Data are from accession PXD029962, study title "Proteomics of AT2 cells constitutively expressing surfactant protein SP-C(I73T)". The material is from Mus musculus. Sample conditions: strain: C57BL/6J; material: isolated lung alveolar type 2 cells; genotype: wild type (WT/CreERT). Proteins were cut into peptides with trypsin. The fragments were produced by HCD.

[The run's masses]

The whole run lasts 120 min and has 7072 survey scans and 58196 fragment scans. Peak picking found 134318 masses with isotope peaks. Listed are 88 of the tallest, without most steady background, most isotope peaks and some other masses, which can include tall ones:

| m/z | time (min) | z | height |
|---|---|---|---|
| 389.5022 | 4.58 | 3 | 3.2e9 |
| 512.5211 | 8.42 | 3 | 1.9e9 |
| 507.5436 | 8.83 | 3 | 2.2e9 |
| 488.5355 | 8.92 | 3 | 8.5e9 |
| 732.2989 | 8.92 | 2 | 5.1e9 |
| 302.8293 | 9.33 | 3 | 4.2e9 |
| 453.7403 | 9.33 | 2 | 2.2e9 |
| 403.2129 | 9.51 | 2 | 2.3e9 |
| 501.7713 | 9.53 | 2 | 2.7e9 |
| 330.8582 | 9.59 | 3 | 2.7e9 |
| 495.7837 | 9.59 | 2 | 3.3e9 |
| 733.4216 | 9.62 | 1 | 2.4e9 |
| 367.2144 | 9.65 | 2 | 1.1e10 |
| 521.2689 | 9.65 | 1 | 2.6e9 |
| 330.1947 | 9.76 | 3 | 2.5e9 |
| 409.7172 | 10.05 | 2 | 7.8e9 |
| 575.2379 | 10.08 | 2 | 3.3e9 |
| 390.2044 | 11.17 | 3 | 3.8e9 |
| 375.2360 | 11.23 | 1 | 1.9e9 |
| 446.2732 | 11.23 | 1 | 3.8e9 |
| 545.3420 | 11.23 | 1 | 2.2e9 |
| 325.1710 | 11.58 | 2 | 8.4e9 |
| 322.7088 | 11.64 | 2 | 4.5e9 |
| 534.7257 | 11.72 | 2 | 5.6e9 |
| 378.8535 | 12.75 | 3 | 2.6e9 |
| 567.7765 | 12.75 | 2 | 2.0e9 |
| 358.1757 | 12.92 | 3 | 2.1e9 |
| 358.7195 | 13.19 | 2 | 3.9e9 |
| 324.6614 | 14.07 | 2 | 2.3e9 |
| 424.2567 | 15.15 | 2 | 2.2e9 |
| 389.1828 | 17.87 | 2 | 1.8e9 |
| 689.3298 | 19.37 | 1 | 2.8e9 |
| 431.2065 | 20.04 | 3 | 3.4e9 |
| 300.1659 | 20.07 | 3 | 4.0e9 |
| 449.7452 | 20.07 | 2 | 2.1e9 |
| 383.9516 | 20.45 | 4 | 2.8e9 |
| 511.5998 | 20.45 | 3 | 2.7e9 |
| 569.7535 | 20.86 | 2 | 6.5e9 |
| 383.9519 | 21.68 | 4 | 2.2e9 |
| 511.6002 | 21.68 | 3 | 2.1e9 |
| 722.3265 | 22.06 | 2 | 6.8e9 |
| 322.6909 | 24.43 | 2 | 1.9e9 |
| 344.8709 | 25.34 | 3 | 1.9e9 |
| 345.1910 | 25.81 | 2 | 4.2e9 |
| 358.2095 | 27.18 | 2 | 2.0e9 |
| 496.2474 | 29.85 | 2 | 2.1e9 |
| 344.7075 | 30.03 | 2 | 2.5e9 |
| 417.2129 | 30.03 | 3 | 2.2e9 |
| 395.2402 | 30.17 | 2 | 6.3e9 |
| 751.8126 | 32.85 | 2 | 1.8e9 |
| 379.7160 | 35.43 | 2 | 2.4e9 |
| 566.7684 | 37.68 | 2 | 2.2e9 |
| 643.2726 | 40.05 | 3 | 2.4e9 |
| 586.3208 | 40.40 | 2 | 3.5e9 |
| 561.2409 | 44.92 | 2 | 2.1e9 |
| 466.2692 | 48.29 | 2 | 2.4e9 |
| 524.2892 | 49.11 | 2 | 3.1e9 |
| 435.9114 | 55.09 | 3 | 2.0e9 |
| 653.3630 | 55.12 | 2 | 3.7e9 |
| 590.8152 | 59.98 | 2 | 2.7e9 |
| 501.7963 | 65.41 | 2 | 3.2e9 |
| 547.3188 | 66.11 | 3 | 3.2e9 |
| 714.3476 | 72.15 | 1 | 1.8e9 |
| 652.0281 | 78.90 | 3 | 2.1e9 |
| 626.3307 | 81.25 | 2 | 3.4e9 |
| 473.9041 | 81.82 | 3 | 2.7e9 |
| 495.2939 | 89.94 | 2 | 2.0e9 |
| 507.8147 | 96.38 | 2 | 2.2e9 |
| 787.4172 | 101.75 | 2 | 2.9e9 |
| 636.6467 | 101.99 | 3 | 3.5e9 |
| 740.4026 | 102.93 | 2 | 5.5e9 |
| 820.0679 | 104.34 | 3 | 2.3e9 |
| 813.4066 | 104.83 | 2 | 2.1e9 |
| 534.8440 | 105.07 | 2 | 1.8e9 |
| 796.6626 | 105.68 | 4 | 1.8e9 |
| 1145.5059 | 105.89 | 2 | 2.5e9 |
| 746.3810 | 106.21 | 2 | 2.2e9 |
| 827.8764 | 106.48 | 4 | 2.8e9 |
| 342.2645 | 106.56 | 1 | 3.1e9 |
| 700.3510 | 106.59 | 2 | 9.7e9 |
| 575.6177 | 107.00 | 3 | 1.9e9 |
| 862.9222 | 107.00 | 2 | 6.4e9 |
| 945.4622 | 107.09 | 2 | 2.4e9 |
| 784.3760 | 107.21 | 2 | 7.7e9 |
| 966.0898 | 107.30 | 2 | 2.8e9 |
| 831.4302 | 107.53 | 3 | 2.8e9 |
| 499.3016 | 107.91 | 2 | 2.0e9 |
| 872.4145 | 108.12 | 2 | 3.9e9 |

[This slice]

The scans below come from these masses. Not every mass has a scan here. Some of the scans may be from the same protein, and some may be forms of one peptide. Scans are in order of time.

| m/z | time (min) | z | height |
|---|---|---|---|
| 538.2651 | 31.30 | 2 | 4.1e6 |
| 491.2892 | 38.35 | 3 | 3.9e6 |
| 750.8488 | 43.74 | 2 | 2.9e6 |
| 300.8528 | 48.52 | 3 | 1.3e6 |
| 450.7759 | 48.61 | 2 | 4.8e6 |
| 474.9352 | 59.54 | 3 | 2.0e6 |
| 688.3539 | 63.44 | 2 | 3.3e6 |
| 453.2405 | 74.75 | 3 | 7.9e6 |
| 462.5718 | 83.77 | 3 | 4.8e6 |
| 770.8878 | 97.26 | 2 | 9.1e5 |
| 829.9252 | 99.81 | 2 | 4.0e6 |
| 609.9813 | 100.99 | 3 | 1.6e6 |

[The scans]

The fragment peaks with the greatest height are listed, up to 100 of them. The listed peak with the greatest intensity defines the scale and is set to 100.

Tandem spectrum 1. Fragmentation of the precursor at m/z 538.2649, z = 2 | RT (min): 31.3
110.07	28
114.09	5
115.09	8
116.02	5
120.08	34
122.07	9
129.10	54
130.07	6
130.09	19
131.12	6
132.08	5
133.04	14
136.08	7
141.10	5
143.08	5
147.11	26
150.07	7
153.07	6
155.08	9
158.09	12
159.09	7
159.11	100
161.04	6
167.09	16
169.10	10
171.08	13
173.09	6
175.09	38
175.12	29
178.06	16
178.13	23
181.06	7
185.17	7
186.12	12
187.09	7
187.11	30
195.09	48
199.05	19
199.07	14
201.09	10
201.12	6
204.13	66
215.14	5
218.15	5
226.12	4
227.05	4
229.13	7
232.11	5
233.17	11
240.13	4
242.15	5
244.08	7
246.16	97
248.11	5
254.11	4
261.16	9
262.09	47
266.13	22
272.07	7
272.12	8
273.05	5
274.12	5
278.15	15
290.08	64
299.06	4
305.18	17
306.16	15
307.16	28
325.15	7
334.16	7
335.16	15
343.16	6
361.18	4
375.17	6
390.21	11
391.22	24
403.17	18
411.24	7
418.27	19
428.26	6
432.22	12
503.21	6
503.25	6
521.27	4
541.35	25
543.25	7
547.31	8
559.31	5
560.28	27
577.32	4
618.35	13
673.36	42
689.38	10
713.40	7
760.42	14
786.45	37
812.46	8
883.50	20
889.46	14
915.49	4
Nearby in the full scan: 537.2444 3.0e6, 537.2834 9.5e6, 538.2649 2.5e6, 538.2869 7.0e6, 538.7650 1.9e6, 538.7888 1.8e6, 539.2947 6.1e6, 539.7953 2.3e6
First choice: C(+57.02)EILQADAR
ID confidence: 0.99
Next best: none found
Protein: Kelch-like ECH-associated protein 1 (Keap1, Q9Z2X8)
Identified fragments: y(2) (246.16) | b(2) (290.08) | a(2) (262.09) | y(6) (673.36) | y(7) (786.45) | y(1) (175.12) | y(5) (560.28) | b(3) (403.17) | a(1) (133.04) | y(4) (432.22) | y(1)-NH3 (158.09) | b(2)-H2O (272.07) | y(2)-NH3 (229.13) | y(5)-NH3 (543.25) | a(3) (375.17) | y(3) (361.18) | y(8) (915.49)
Further peaks fit a co-eluting peptide: SVEAAAELSAK (2+, m/z 538.29): y(1) (147.11) | b(2) (187.11) | y(2) (218.15) | y(3) (305.18) | y(4) (418.27) | y(5) (547.31) | y(6) (618.35) | y(7) (689.38) | y(8) (760.42) | y(9) (889.46)

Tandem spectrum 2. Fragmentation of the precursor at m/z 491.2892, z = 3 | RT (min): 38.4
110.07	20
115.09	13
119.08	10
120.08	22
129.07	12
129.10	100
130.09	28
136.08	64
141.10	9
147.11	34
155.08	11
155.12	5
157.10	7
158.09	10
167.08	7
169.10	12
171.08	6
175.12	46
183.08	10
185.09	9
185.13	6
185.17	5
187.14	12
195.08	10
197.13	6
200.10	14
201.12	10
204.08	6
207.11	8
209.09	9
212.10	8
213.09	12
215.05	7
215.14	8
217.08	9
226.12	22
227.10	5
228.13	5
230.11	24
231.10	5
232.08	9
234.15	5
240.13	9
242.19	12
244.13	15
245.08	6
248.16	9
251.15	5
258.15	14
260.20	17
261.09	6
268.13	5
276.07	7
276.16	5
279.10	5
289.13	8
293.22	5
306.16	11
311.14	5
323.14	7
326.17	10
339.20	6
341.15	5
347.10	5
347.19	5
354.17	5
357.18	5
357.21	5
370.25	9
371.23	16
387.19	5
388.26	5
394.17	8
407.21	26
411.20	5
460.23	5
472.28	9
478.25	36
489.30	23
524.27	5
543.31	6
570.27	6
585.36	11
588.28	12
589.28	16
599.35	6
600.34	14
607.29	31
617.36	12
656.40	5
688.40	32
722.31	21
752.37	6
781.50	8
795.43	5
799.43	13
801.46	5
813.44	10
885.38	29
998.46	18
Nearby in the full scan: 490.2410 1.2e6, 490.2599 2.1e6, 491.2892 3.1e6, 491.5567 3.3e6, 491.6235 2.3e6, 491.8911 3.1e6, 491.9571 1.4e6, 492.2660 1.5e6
First choice: LKETLAQAQTQLK
ID confidence: 0.99
Next best: none found
Protein: Tektin-1 (Tekt1, Q9DAJ2)
Identified fragments: y(1)-H2O (129.10) | y(1) (147.11) | y(6) (688.40) | y(1)-NH3 (130.09) | y(4) (489.30) | y(2) (260.20) | b(3) (371.23) | y(5)-NH3 (600.34) | y(7)-NH3 (799.43) | y(5) (617.36) | b(2) (242.19) | b(5) (585.36) | b(4) (472.28) | y(3)-H2O (370.25) | y(5)-H2O (599.35) | b(6) (656.40) | y(3) (388.26)
Further peaks fit a co-eluting peptide: AC(+57.02)DKLYDEATMR (3+, m/z 491.56): y(1) (175.12) | b(2) (232.08) | y(2) (306.16) | b(3) (347.10) | y(3) (407.21) | y(4) (478.25) | b(5) (588.28) | y(5) (607.29) | y(6) (722.31) | y(7) (885.38) | y(8) (998.46)

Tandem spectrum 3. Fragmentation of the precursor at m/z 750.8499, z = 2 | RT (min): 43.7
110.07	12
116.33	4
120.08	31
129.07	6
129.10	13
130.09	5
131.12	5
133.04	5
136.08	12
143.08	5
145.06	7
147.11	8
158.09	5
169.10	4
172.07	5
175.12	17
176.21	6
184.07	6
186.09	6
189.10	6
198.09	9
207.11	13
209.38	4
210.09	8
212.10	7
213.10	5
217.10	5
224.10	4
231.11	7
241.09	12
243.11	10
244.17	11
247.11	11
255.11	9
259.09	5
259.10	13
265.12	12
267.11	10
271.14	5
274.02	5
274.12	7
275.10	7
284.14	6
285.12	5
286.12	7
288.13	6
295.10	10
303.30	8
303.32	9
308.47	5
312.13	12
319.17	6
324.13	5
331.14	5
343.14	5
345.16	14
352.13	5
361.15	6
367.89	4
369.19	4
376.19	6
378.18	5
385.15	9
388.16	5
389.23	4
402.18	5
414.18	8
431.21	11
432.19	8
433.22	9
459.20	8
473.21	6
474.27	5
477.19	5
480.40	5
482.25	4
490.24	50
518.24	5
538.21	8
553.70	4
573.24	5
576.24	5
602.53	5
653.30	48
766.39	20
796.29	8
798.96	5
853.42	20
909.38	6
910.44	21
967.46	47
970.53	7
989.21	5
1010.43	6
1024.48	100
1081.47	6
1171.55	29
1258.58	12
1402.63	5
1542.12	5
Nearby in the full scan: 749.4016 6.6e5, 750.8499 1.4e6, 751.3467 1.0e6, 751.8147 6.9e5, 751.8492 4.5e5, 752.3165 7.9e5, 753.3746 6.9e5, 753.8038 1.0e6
First choice: AGGGSFGGGSLYGGGGSR
ID confidence: 0.99
Next best: none found
Protein: Keratin, type I cytoskeletal 15 (Krt15, Q61414) (or a close relative), a common contaminant
Identified fragments: y(12) (1024.48) | y(6) (490.24) | y(7) (653.30) | y(11) (967.46) | immonium F (120.08) | y(13) (1171.55) | y(10) (910.44) | y(8) (766.39) | y(9) (853.42) | y(1) (175.12) | int GGGS (259.10) | b(5)-H2O (312.13) | y(14) (1258.58) | immonium Y (136.08) | b(4) (243.11) | y(5) (433.22) | b(6)-H2O (459.20) | int GS (145.06) | b(2) (129.07) | y(6)-NH3 (473.21) | y(3) (319.17) | b(3) (186.09) | y(4) (376.19) | a(3) (158.09) | int GGG (172.07) | b(8)-H2O (573.24)
Further peaks fit a co-eluting peptide: EYEATLEEC(+57.02)C(+57.02)AK (2+, m/z 751.81): y(1) (147.11) | y(3) (378.18) | y(4) (538.21) | y(6) (796.29) | y(7) (909.38) | y(8) (1010.43) | y(9) (1081.47)

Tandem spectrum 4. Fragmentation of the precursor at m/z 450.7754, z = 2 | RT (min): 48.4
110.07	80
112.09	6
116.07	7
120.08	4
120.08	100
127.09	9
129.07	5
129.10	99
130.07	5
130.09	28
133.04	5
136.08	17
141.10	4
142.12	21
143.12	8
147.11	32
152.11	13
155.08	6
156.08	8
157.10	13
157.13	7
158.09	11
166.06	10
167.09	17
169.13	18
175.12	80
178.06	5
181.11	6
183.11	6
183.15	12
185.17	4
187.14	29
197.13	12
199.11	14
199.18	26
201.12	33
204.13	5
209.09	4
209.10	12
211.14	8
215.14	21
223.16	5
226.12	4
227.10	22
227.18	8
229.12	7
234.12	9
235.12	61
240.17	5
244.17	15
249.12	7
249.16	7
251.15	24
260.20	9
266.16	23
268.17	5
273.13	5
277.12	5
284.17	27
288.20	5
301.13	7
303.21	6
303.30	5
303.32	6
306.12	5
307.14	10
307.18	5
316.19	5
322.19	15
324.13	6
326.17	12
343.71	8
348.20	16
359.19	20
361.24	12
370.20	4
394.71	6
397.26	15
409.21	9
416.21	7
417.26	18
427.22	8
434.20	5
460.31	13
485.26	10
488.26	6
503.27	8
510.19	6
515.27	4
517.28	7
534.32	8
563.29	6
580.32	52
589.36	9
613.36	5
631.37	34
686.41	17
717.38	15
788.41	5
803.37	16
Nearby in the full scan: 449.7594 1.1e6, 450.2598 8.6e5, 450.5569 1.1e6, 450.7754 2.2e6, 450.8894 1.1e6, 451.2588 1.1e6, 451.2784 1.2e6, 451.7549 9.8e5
First choice: LTPEVTLK
ID confidence: 0.90
Next best: none found
Protein: Coiled-coil domain-containing protein 17 (Ccdc17, Q8CE13)
Identified fragments: y(1)-H2O (129.10) | y(1) (147.11) | a(2) (187.14) | y(1)-NH3 (130.09) | b(2) (215.14) | y(6) (686.41) | y(4) (460.31) | y(3) (361.24) | b(2)-H2O (197.13) | y(5) (589.36) | y(2) (260.20) | y(6)++ (343.71)

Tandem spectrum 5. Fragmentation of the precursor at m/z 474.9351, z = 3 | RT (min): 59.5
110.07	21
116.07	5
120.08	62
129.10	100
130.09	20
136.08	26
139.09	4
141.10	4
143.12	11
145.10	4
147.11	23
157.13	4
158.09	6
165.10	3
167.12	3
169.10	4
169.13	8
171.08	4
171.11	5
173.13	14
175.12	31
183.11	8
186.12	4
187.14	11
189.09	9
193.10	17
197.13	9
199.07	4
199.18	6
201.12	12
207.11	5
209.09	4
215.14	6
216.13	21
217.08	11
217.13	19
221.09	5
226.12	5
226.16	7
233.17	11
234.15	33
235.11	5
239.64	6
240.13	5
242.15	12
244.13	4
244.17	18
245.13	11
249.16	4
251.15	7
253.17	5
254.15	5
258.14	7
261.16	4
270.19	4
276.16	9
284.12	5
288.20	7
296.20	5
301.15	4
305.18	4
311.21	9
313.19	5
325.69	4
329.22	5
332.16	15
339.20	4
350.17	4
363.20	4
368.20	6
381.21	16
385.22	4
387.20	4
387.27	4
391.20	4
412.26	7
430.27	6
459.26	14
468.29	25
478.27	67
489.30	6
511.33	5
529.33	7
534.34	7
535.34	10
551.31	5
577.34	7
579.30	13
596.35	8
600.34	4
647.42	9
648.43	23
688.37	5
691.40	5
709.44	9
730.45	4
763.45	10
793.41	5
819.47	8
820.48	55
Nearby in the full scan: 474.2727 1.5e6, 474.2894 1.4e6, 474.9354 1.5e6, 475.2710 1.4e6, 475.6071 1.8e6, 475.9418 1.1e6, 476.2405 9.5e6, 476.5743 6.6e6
First choice: SKITVTSEVPFSK
ID confidence: 0.99
Next best: none found
Protein: Large ribosomal subunit protein eL22 (Rpl22, P67984)
Identified fragments: y(1)-H2O (129.10) | y(4) (478.27) | immonium F (120.08) | y(2) (234.15) | y(1) (147.11) | b(2) (216.13) | y(1)-NH3 (130.09) | y(3) (381.21) | int PFS (332.16) | b(3)-H2O (311.21) | y(5) (577.34) | b(5) (529.33) | b(4)-H2O (412.26) | b(4) (430.27) | y(4)++ (239.64) | b(5)-H2O (511.33) | b(3) (329.22) | y(7) (793.41) | y(6)-H2O (688.37) | y(3)-H2O (363.20)
Further peaks fit a co-eluting peptide: KGDIFLVR (2+, m/z 474.29): y(1) (175.12) | b(2) (186.12) | b(3) (301.15) | y(3) (387.27) | y(4) (534.34) | y(5) (647.42) | y(7) (819.47)

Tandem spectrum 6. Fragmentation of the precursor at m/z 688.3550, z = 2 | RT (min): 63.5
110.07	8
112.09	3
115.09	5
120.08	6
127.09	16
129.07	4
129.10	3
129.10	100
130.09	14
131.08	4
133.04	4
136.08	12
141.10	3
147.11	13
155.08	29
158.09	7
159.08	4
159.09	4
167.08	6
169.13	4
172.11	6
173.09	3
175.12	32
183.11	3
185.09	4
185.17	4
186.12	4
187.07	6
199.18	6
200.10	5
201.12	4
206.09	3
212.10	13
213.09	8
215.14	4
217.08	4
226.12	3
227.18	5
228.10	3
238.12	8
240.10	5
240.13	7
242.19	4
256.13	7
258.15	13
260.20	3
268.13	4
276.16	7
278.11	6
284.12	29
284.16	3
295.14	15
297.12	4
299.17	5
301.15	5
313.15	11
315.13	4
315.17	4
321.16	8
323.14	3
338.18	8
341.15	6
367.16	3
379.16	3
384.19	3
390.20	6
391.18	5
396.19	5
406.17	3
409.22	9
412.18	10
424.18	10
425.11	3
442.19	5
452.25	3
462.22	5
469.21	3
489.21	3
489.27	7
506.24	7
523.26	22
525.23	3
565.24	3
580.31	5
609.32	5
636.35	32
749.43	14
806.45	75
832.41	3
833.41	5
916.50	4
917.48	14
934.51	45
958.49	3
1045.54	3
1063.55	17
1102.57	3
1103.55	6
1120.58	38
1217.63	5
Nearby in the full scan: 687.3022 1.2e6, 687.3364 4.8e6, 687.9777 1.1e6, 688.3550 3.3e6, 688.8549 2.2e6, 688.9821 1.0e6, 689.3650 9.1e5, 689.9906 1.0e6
First choice: TGPGEQGLLNAYR
ID confidence: 0.99
Next best: none found
Protein: FERM domain-containing protein 8 (Frmd8, Q3UFK8)
Identified fragments: y(7) (806.45) | y(8) (934.51) | y(10) (1120.58) | y(5) (636.35) | y(1) (175.12) | int GP (155.08) | int PGE (284.12) | y(4) (523.26) | y(9) (1063.55) | int GP-CO (127.09) | b(4)-H2O (295.14) | y(8)-NH3 (917.48) | y(6) (749.43) | int GPG (212.10) | immonium Y (136.08) | b(4) (313.15) | b(5)-H2O (424.18) | int PGEQ (412.18) | y(3) (409.22) | y(2)-NH3 (321.16) | b(3)-H2O (238.12) | y(2) (338.18) | b(3) (256.13) | y(1)-NH3 (158.09) | y(4)-NH3 (506.24) | int GPGE (341.15) | int LL-CO (199.18) | y(10)-NH3 (1103.55) | int GE (187.07) | int QGL (299.17) | y(11) (1217.63) | int LL (227.18) | y(11)++ (609.32) | b(5) (442.19) | int GEQ-H2O (297.12) | int GEQ (315.13) | a(2) (131.08) | b(2) (159.08) | y(10)-H2O (1102.57) | immonium R-NH3 (112.09) | y(9)-H2O (1045.54) | int PGEQG (469.21)

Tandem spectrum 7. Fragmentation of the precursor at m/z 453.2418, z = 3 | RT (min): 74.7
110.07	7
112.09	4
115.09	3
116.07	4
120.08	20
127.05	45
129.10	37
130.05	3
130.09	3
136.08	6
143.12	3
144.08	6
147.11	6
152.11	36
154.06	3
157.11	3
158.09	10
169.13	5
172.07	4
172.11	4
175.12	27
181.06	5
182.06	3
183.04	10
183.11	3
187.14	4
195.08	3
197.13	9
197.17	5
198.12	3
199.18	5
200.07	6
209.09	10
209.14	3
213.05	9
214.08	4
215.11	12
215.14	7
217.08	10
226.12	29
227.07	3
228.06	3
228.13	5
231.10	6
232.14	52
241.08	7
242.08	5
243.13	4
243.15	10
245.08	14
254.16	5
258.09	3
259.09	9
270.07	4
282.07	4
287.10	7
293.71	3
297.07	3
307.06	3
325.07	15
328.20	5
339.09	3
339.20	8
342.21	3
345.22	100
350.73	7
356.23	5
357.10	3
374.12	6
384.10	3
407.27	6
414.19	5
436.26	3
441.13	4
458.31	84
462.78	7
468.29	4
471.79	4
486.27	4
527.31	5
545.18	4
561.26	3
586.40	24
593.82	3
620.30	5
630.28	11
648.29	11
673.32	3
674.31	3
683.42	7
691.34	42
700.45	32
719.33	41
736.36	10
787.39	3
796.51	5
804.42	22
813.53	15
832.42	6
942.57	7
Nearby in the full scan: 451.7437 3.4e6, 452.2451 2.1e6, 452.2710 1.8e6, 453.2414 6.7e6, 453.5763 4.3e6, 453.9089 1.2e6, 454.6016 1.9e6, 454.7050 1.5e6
First choice: (+57.02)-NDEELNKLLGR
ID confidence: 0.90
Next best: none found
Protein: Histone H2A type 1-B (H2ac4, C0HKE1) (or a close relative)
Identified fragments: y(3) (345.22) | y(4) (458.31) | y(2) (232.14) | y(6) (700.45) | y(1) (175.12) | y(5) (586.40) | y(7) (813.53) | int DE (245.08) | y(2)-NH3 (215.11) | int DE-CO (217.08) | y(1)-NH3 (158.09) | int NK (243.15) | int EE (259.09) | b(2) (287.10) | int EE-H2O (241.08) | int EL-CO (215.14) | y(6)-NH3 (683.42) | y(8)-H2O++ (462.78) | y(8) (942.57) | y(6)++ (350.73) | y(7)++ (407.27) | a(1) (144.08) | int EE-CO (231.10) | int DEE (374.12) | y(3)-NH3 (328.20) | int LN (228.13) | y(9)-H2O++ (527.31) | int LNK (356.23) | y(7)-NH3 (796.51) | immonium R-NH3 (112.09) | int EL (243.13) | b(1) (172.07) | b(2)-NH3 (270.07) | b(4) (545.18) | y(8)++ (471.79) | y(5)++ (293.71) | y(6)-NH3++ (342.21) | y(10)++ (593.82) | int DE-H2O (227.07) | y(1)-H2O (157.11)

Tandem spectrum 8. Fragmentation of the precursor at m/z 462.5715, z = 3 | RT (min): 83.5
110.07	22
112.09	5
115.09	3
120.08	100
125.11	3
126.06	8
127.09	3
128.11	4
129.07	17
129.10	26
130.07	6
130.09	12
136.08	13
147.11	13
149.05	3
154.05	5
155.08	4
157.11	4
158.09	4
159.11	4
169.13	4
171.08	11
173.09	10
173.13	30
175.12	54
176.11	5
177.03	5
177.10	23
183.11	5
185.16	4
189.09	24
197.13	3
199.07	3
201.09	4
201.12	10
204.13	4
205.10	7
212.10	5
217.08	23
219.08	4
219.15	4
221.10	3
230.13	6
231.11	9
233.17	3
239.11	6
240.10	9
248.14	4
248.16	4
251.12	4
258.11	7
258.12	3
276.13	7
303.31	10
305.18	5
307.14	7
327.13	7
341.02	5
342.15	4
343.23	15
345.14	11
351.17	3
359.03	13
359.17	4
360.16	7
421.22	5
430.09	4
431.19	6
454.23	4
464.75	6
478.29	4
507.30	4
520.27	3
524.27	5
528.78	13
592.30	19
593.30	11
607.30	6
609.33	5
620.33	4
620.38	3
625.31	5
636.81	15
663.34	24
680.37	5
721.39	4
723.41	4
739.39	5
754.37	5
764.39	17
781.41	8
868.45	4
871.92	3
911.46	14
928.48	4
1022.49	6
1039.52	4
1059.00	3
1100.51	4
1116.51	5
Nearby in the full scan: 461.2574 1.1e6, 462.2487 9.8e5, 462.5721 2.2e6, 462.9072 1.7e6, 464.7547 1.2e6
First choice: ISEQFTAMFRR
ID confidence: 0.99
Next best: none found
Protein: Tubulin beta-4B chain (Tubb4b, P68372) (or a close relative)
Identified fragments: immonium F (120.08) | y(1) (175.12) | a(2) (173.13) | y(5)-NH3 (663.34) | y(4)-NH3 (592.30) | y(6)-NH3 (764.39) | y(10)++ (636.81) | y(7)-NH3 (911.46) | y(8)++ (528.78) | y(9)++ (593.30) | int SEQ (345.14) | b(2) (201.12) | y(6) (781.41) | int SEQ-H2O (327.13) | y(7)++ (464.75) | immonium R-NH3 (112.09) | y(5) (680.37) | y(4) (609.33) | b(2)-H2O (183.11) | y(3) (478.29) | y(1)-H2O (157.11) | y(1)-NH3 (158.09) | y(8)-NH3 (1039.52) | y(7) (928.48) | y(8)-NH3++ (520.27)

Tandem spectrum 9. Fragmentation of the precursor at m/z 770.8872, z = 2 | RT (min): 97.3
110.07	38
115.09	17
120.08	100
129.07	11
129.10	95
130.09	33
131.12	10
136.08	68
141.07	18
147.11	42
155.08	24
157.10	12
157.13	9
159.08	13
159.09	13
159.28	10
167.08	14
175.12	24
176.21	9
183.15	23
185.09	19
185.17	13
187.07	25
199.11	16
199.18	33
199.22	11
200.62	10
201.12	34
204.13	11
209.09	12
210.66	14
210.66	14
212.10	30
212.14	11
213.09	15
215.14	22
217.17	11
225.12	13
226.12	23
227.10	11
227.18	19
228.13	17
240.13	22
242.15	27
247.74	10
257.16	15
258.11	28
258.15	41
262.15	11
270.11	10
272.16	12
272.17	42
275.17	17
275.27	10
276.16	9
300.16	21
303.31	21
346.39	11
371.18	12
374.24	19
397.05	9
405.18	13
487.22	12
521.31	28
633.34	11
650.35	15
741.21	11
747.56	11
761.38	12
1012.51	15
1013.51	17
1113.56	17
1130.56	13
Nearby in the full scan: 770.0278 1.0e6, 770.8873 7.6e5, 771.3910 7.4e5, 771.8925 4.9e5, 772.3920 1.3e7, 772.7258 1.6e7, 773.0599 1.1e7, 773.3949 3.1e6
First choice: ADLQTAYQEFVQK
ID confidence: 0.99
Next best: none found
Protein: Microtubule-associated tumor suppressor 1 homolog (Mtus1, Q5HZI1)
Identified fragments: immonium F (120.08) | y(1)-H2O (129.10) | immonium Y (136.08) | y(1) (147.11) | y(2)-NH3 (258.15) | y(1)-NH3 (130.09) | y(4) (521.31) | b(2) (187.07) | b(3) (300.16) | y(3) (374.24) | y(9) (1113.56) | y(2) (275.17) | y(8) isotope (1013.51) | y(2)-H2O (257.16) | y(5) (650.35) | y(8) (1012.51) | a(2) (159.08) | int QEF (405.18) | y(6)-NH3 (761.38) | a(3) (272.16)

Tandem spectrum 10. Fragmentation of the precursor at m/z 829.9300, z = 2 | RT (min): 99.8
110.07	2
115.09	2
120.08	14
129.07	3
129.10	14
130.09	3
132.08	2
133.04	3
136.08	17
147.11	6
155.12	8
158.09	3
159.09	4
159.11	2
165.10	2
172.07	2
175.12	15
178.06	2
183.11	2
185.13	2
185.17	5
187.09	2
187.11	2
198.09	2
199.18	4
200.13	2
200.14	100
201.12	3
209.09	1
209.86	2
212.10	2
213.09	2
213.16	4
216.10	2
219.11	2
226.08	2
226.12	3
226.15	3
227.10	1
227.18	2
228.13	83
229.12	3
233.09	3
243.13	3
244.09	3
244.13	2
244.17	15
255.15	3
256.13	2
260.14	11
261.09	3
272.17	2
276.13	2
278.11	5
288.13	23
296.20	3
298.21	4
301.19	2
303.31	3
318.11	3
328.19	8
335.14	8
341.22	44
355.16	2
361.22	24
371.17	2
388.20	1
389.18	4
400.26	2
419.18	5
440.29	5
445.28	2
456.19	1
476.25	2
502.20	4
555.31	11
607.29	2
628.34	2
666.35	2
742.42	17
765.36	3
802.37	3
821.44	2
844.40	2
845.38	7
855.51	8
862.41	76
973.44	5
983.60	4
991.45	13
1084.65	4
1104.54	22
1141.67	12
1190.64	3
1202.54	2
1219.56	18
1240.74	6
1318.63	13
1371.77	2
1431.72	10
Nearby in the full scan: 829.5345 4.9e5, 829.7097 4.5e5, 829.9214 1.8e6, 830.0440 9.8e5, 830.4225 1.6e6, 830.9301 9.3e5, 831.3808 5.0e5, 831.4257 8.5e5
First choice: (+57.02)-AVLVDLEPGTMDSVR
ID confidence: 0.90
Next best: none found
Protein: Tubulin beta-4B chain (Tubb4b, P68372) (or a close relative)
Identified fragments: a(2) (200.14) | b(2) (228.13) | y(8) (862.41) | b(3) (341.22) | y(3) (361.22) | y(10) (1104.54) | y(11) (1219.56) | y(1) (175.12) | y(9) (991.45) | y(12) (1318.63) | b(5) (555.31) | y(13) (1431.72) | int LVD (328.19) | y(8)-NH3 (845.38) | b(4) (440.29) | int VL-CO (185.17) | y(9)-H2O (973.44) | int VL (213.16) | int PGTMD (502.20) | y(1)-NH3 (158.09) | int LE (243.13) | int DL-CO (201.12) | y(7) (765.36) | b(1) (129.07) | int DL (229.12) | int PGT (256.13) | y(5) (607.29) | y(8)-H2O (844.40) | int SV-CO (159.11) | y(4) (476.25) | int SV (187.11) | y(11)-NH3 (1202.54) | int EP-H2O (209.09) | int EP (227.10)

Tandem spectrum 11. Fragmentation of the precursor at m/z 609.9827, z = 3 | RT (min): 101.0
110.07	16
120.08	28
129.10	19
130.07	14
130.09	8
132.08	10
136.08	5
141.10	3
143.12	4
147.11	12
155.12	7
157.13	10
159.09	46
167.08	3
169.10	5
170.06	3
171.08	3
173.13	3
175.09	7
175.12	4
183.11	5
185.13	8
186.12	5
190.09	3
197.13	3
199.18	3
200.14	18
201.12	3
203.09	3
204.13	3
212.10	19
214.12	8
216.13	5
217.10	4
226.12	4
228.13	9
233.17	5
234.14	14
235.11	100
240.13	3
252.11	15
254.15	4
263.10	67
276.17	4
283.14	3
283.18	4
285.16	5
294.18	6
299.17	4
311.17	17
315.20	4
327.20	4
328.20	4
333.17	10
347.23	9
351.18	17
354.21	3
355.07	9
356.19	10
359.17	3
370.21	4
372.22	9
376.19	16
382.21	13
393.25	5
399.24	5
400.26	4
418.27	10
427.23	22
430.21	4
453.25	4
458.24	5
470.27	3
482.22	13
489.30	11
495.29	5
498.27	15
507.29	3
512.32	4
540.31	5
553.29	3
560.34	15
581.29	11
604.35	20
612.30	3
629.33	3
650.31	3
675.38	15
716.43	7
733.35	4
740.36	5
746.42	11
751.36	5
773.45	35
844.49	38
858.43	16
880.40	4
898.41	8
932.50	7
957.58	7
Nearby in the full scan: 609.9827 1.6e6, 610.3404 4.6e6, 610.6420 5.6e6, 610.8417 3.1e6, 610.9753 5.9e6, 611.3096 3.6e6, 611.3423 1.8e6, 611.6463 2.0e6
First choice: NIMALENAITQQEGPAK
ID confidence: 0.90
Next best: none found
Protein: Tektin-1 (Tekt1, Q9DAJ2)
Identified fragments: y(1)-H2O (129.10) | a(2) (200.14) | y(8) (858.43) | y(1) (147.11) | y(4) (372.22) | b(2) (228.13) | y(1)-NH3 (130.09) | y(7)-NH3 (740.36) | y(3) (315.20) | b(4) (430.21) | y(4)-H2O (354.21) | b(3) (359.17) | y(2)-NH3 (201.12) | y(6)-NH3 (612.30) | y(6) (629.33)
Further peaks fit a co-eluting peptide: HNVMVSTEWAAPNVFK (3+, m/z 610.64): b(2) (252.11) | y(2) (294.18) | b(3) (351.18) | y(3) (393.25) | b(4) (482.22) | y(4) (507.29) | b(5) (581.29) | y(5) (604.35) | y(6) (675.38) | y(7) (746.42) | b(8) (898.41) | y(8) (932.50)

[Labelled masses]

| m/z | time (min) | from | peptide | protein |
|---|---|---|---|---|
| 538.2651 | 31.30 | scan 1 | C(+57.02)EILQADAR | Keap1 |
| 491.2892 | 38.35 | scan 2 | LKETLAQAQTQLK | Tekt1 |
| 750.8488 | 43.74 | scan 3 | AGGGSFGGGSLYGGGGSR | Krt15 (or a close relative), a contaminant |
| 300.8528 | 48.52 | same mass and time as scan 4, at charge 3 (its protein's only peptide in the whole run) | LTPEVTLK | Ccdc17 (rests on one peptide) |
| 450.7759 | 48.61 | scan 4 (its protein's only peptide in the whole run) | LTPEVTLK | Ccdc17 (rests on one peptide) |
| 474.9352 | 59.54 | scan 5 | SKITVTSEVPFSK | Rpl22 |
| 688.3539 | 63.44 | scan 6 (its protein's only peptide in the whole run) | TGPGEQGLLNAYR | Frmd8 (rests on one peptide) |
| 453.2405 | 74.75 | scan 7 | (+57.02)-NDEELNKLLGR | H2ac4 (or a close relative) |
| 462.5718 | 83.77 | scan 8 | ISEQFTAMFRR | Tubb4b (or a close relative) |
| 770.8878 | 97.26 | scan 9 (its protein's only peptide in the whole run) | ADLQTAYQEFVQK | Mtus1 (rests on one peptide) |
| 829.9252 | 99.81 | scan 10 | (+57.02)-AVLVDLEPGTMDSVR | Tubb4b (or a close relative) |
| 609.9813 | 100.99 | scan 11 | NIMALENAITQQEGPAK | Tekt1 |

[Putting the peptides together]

- Scans 2 and 11: 2 peptides of Tektin-1 (Tekt1, Q9DAJ2). These scans cover residues 295-311 and 351-363 of its 418 residues.
- Scans 8 and 10: 2 peptides of Tubulin beta-4B chain (Tubb4b, P68372). These scans cover residues 63-77 and 381-391 of its 445 residues. Each could also come from a close relative.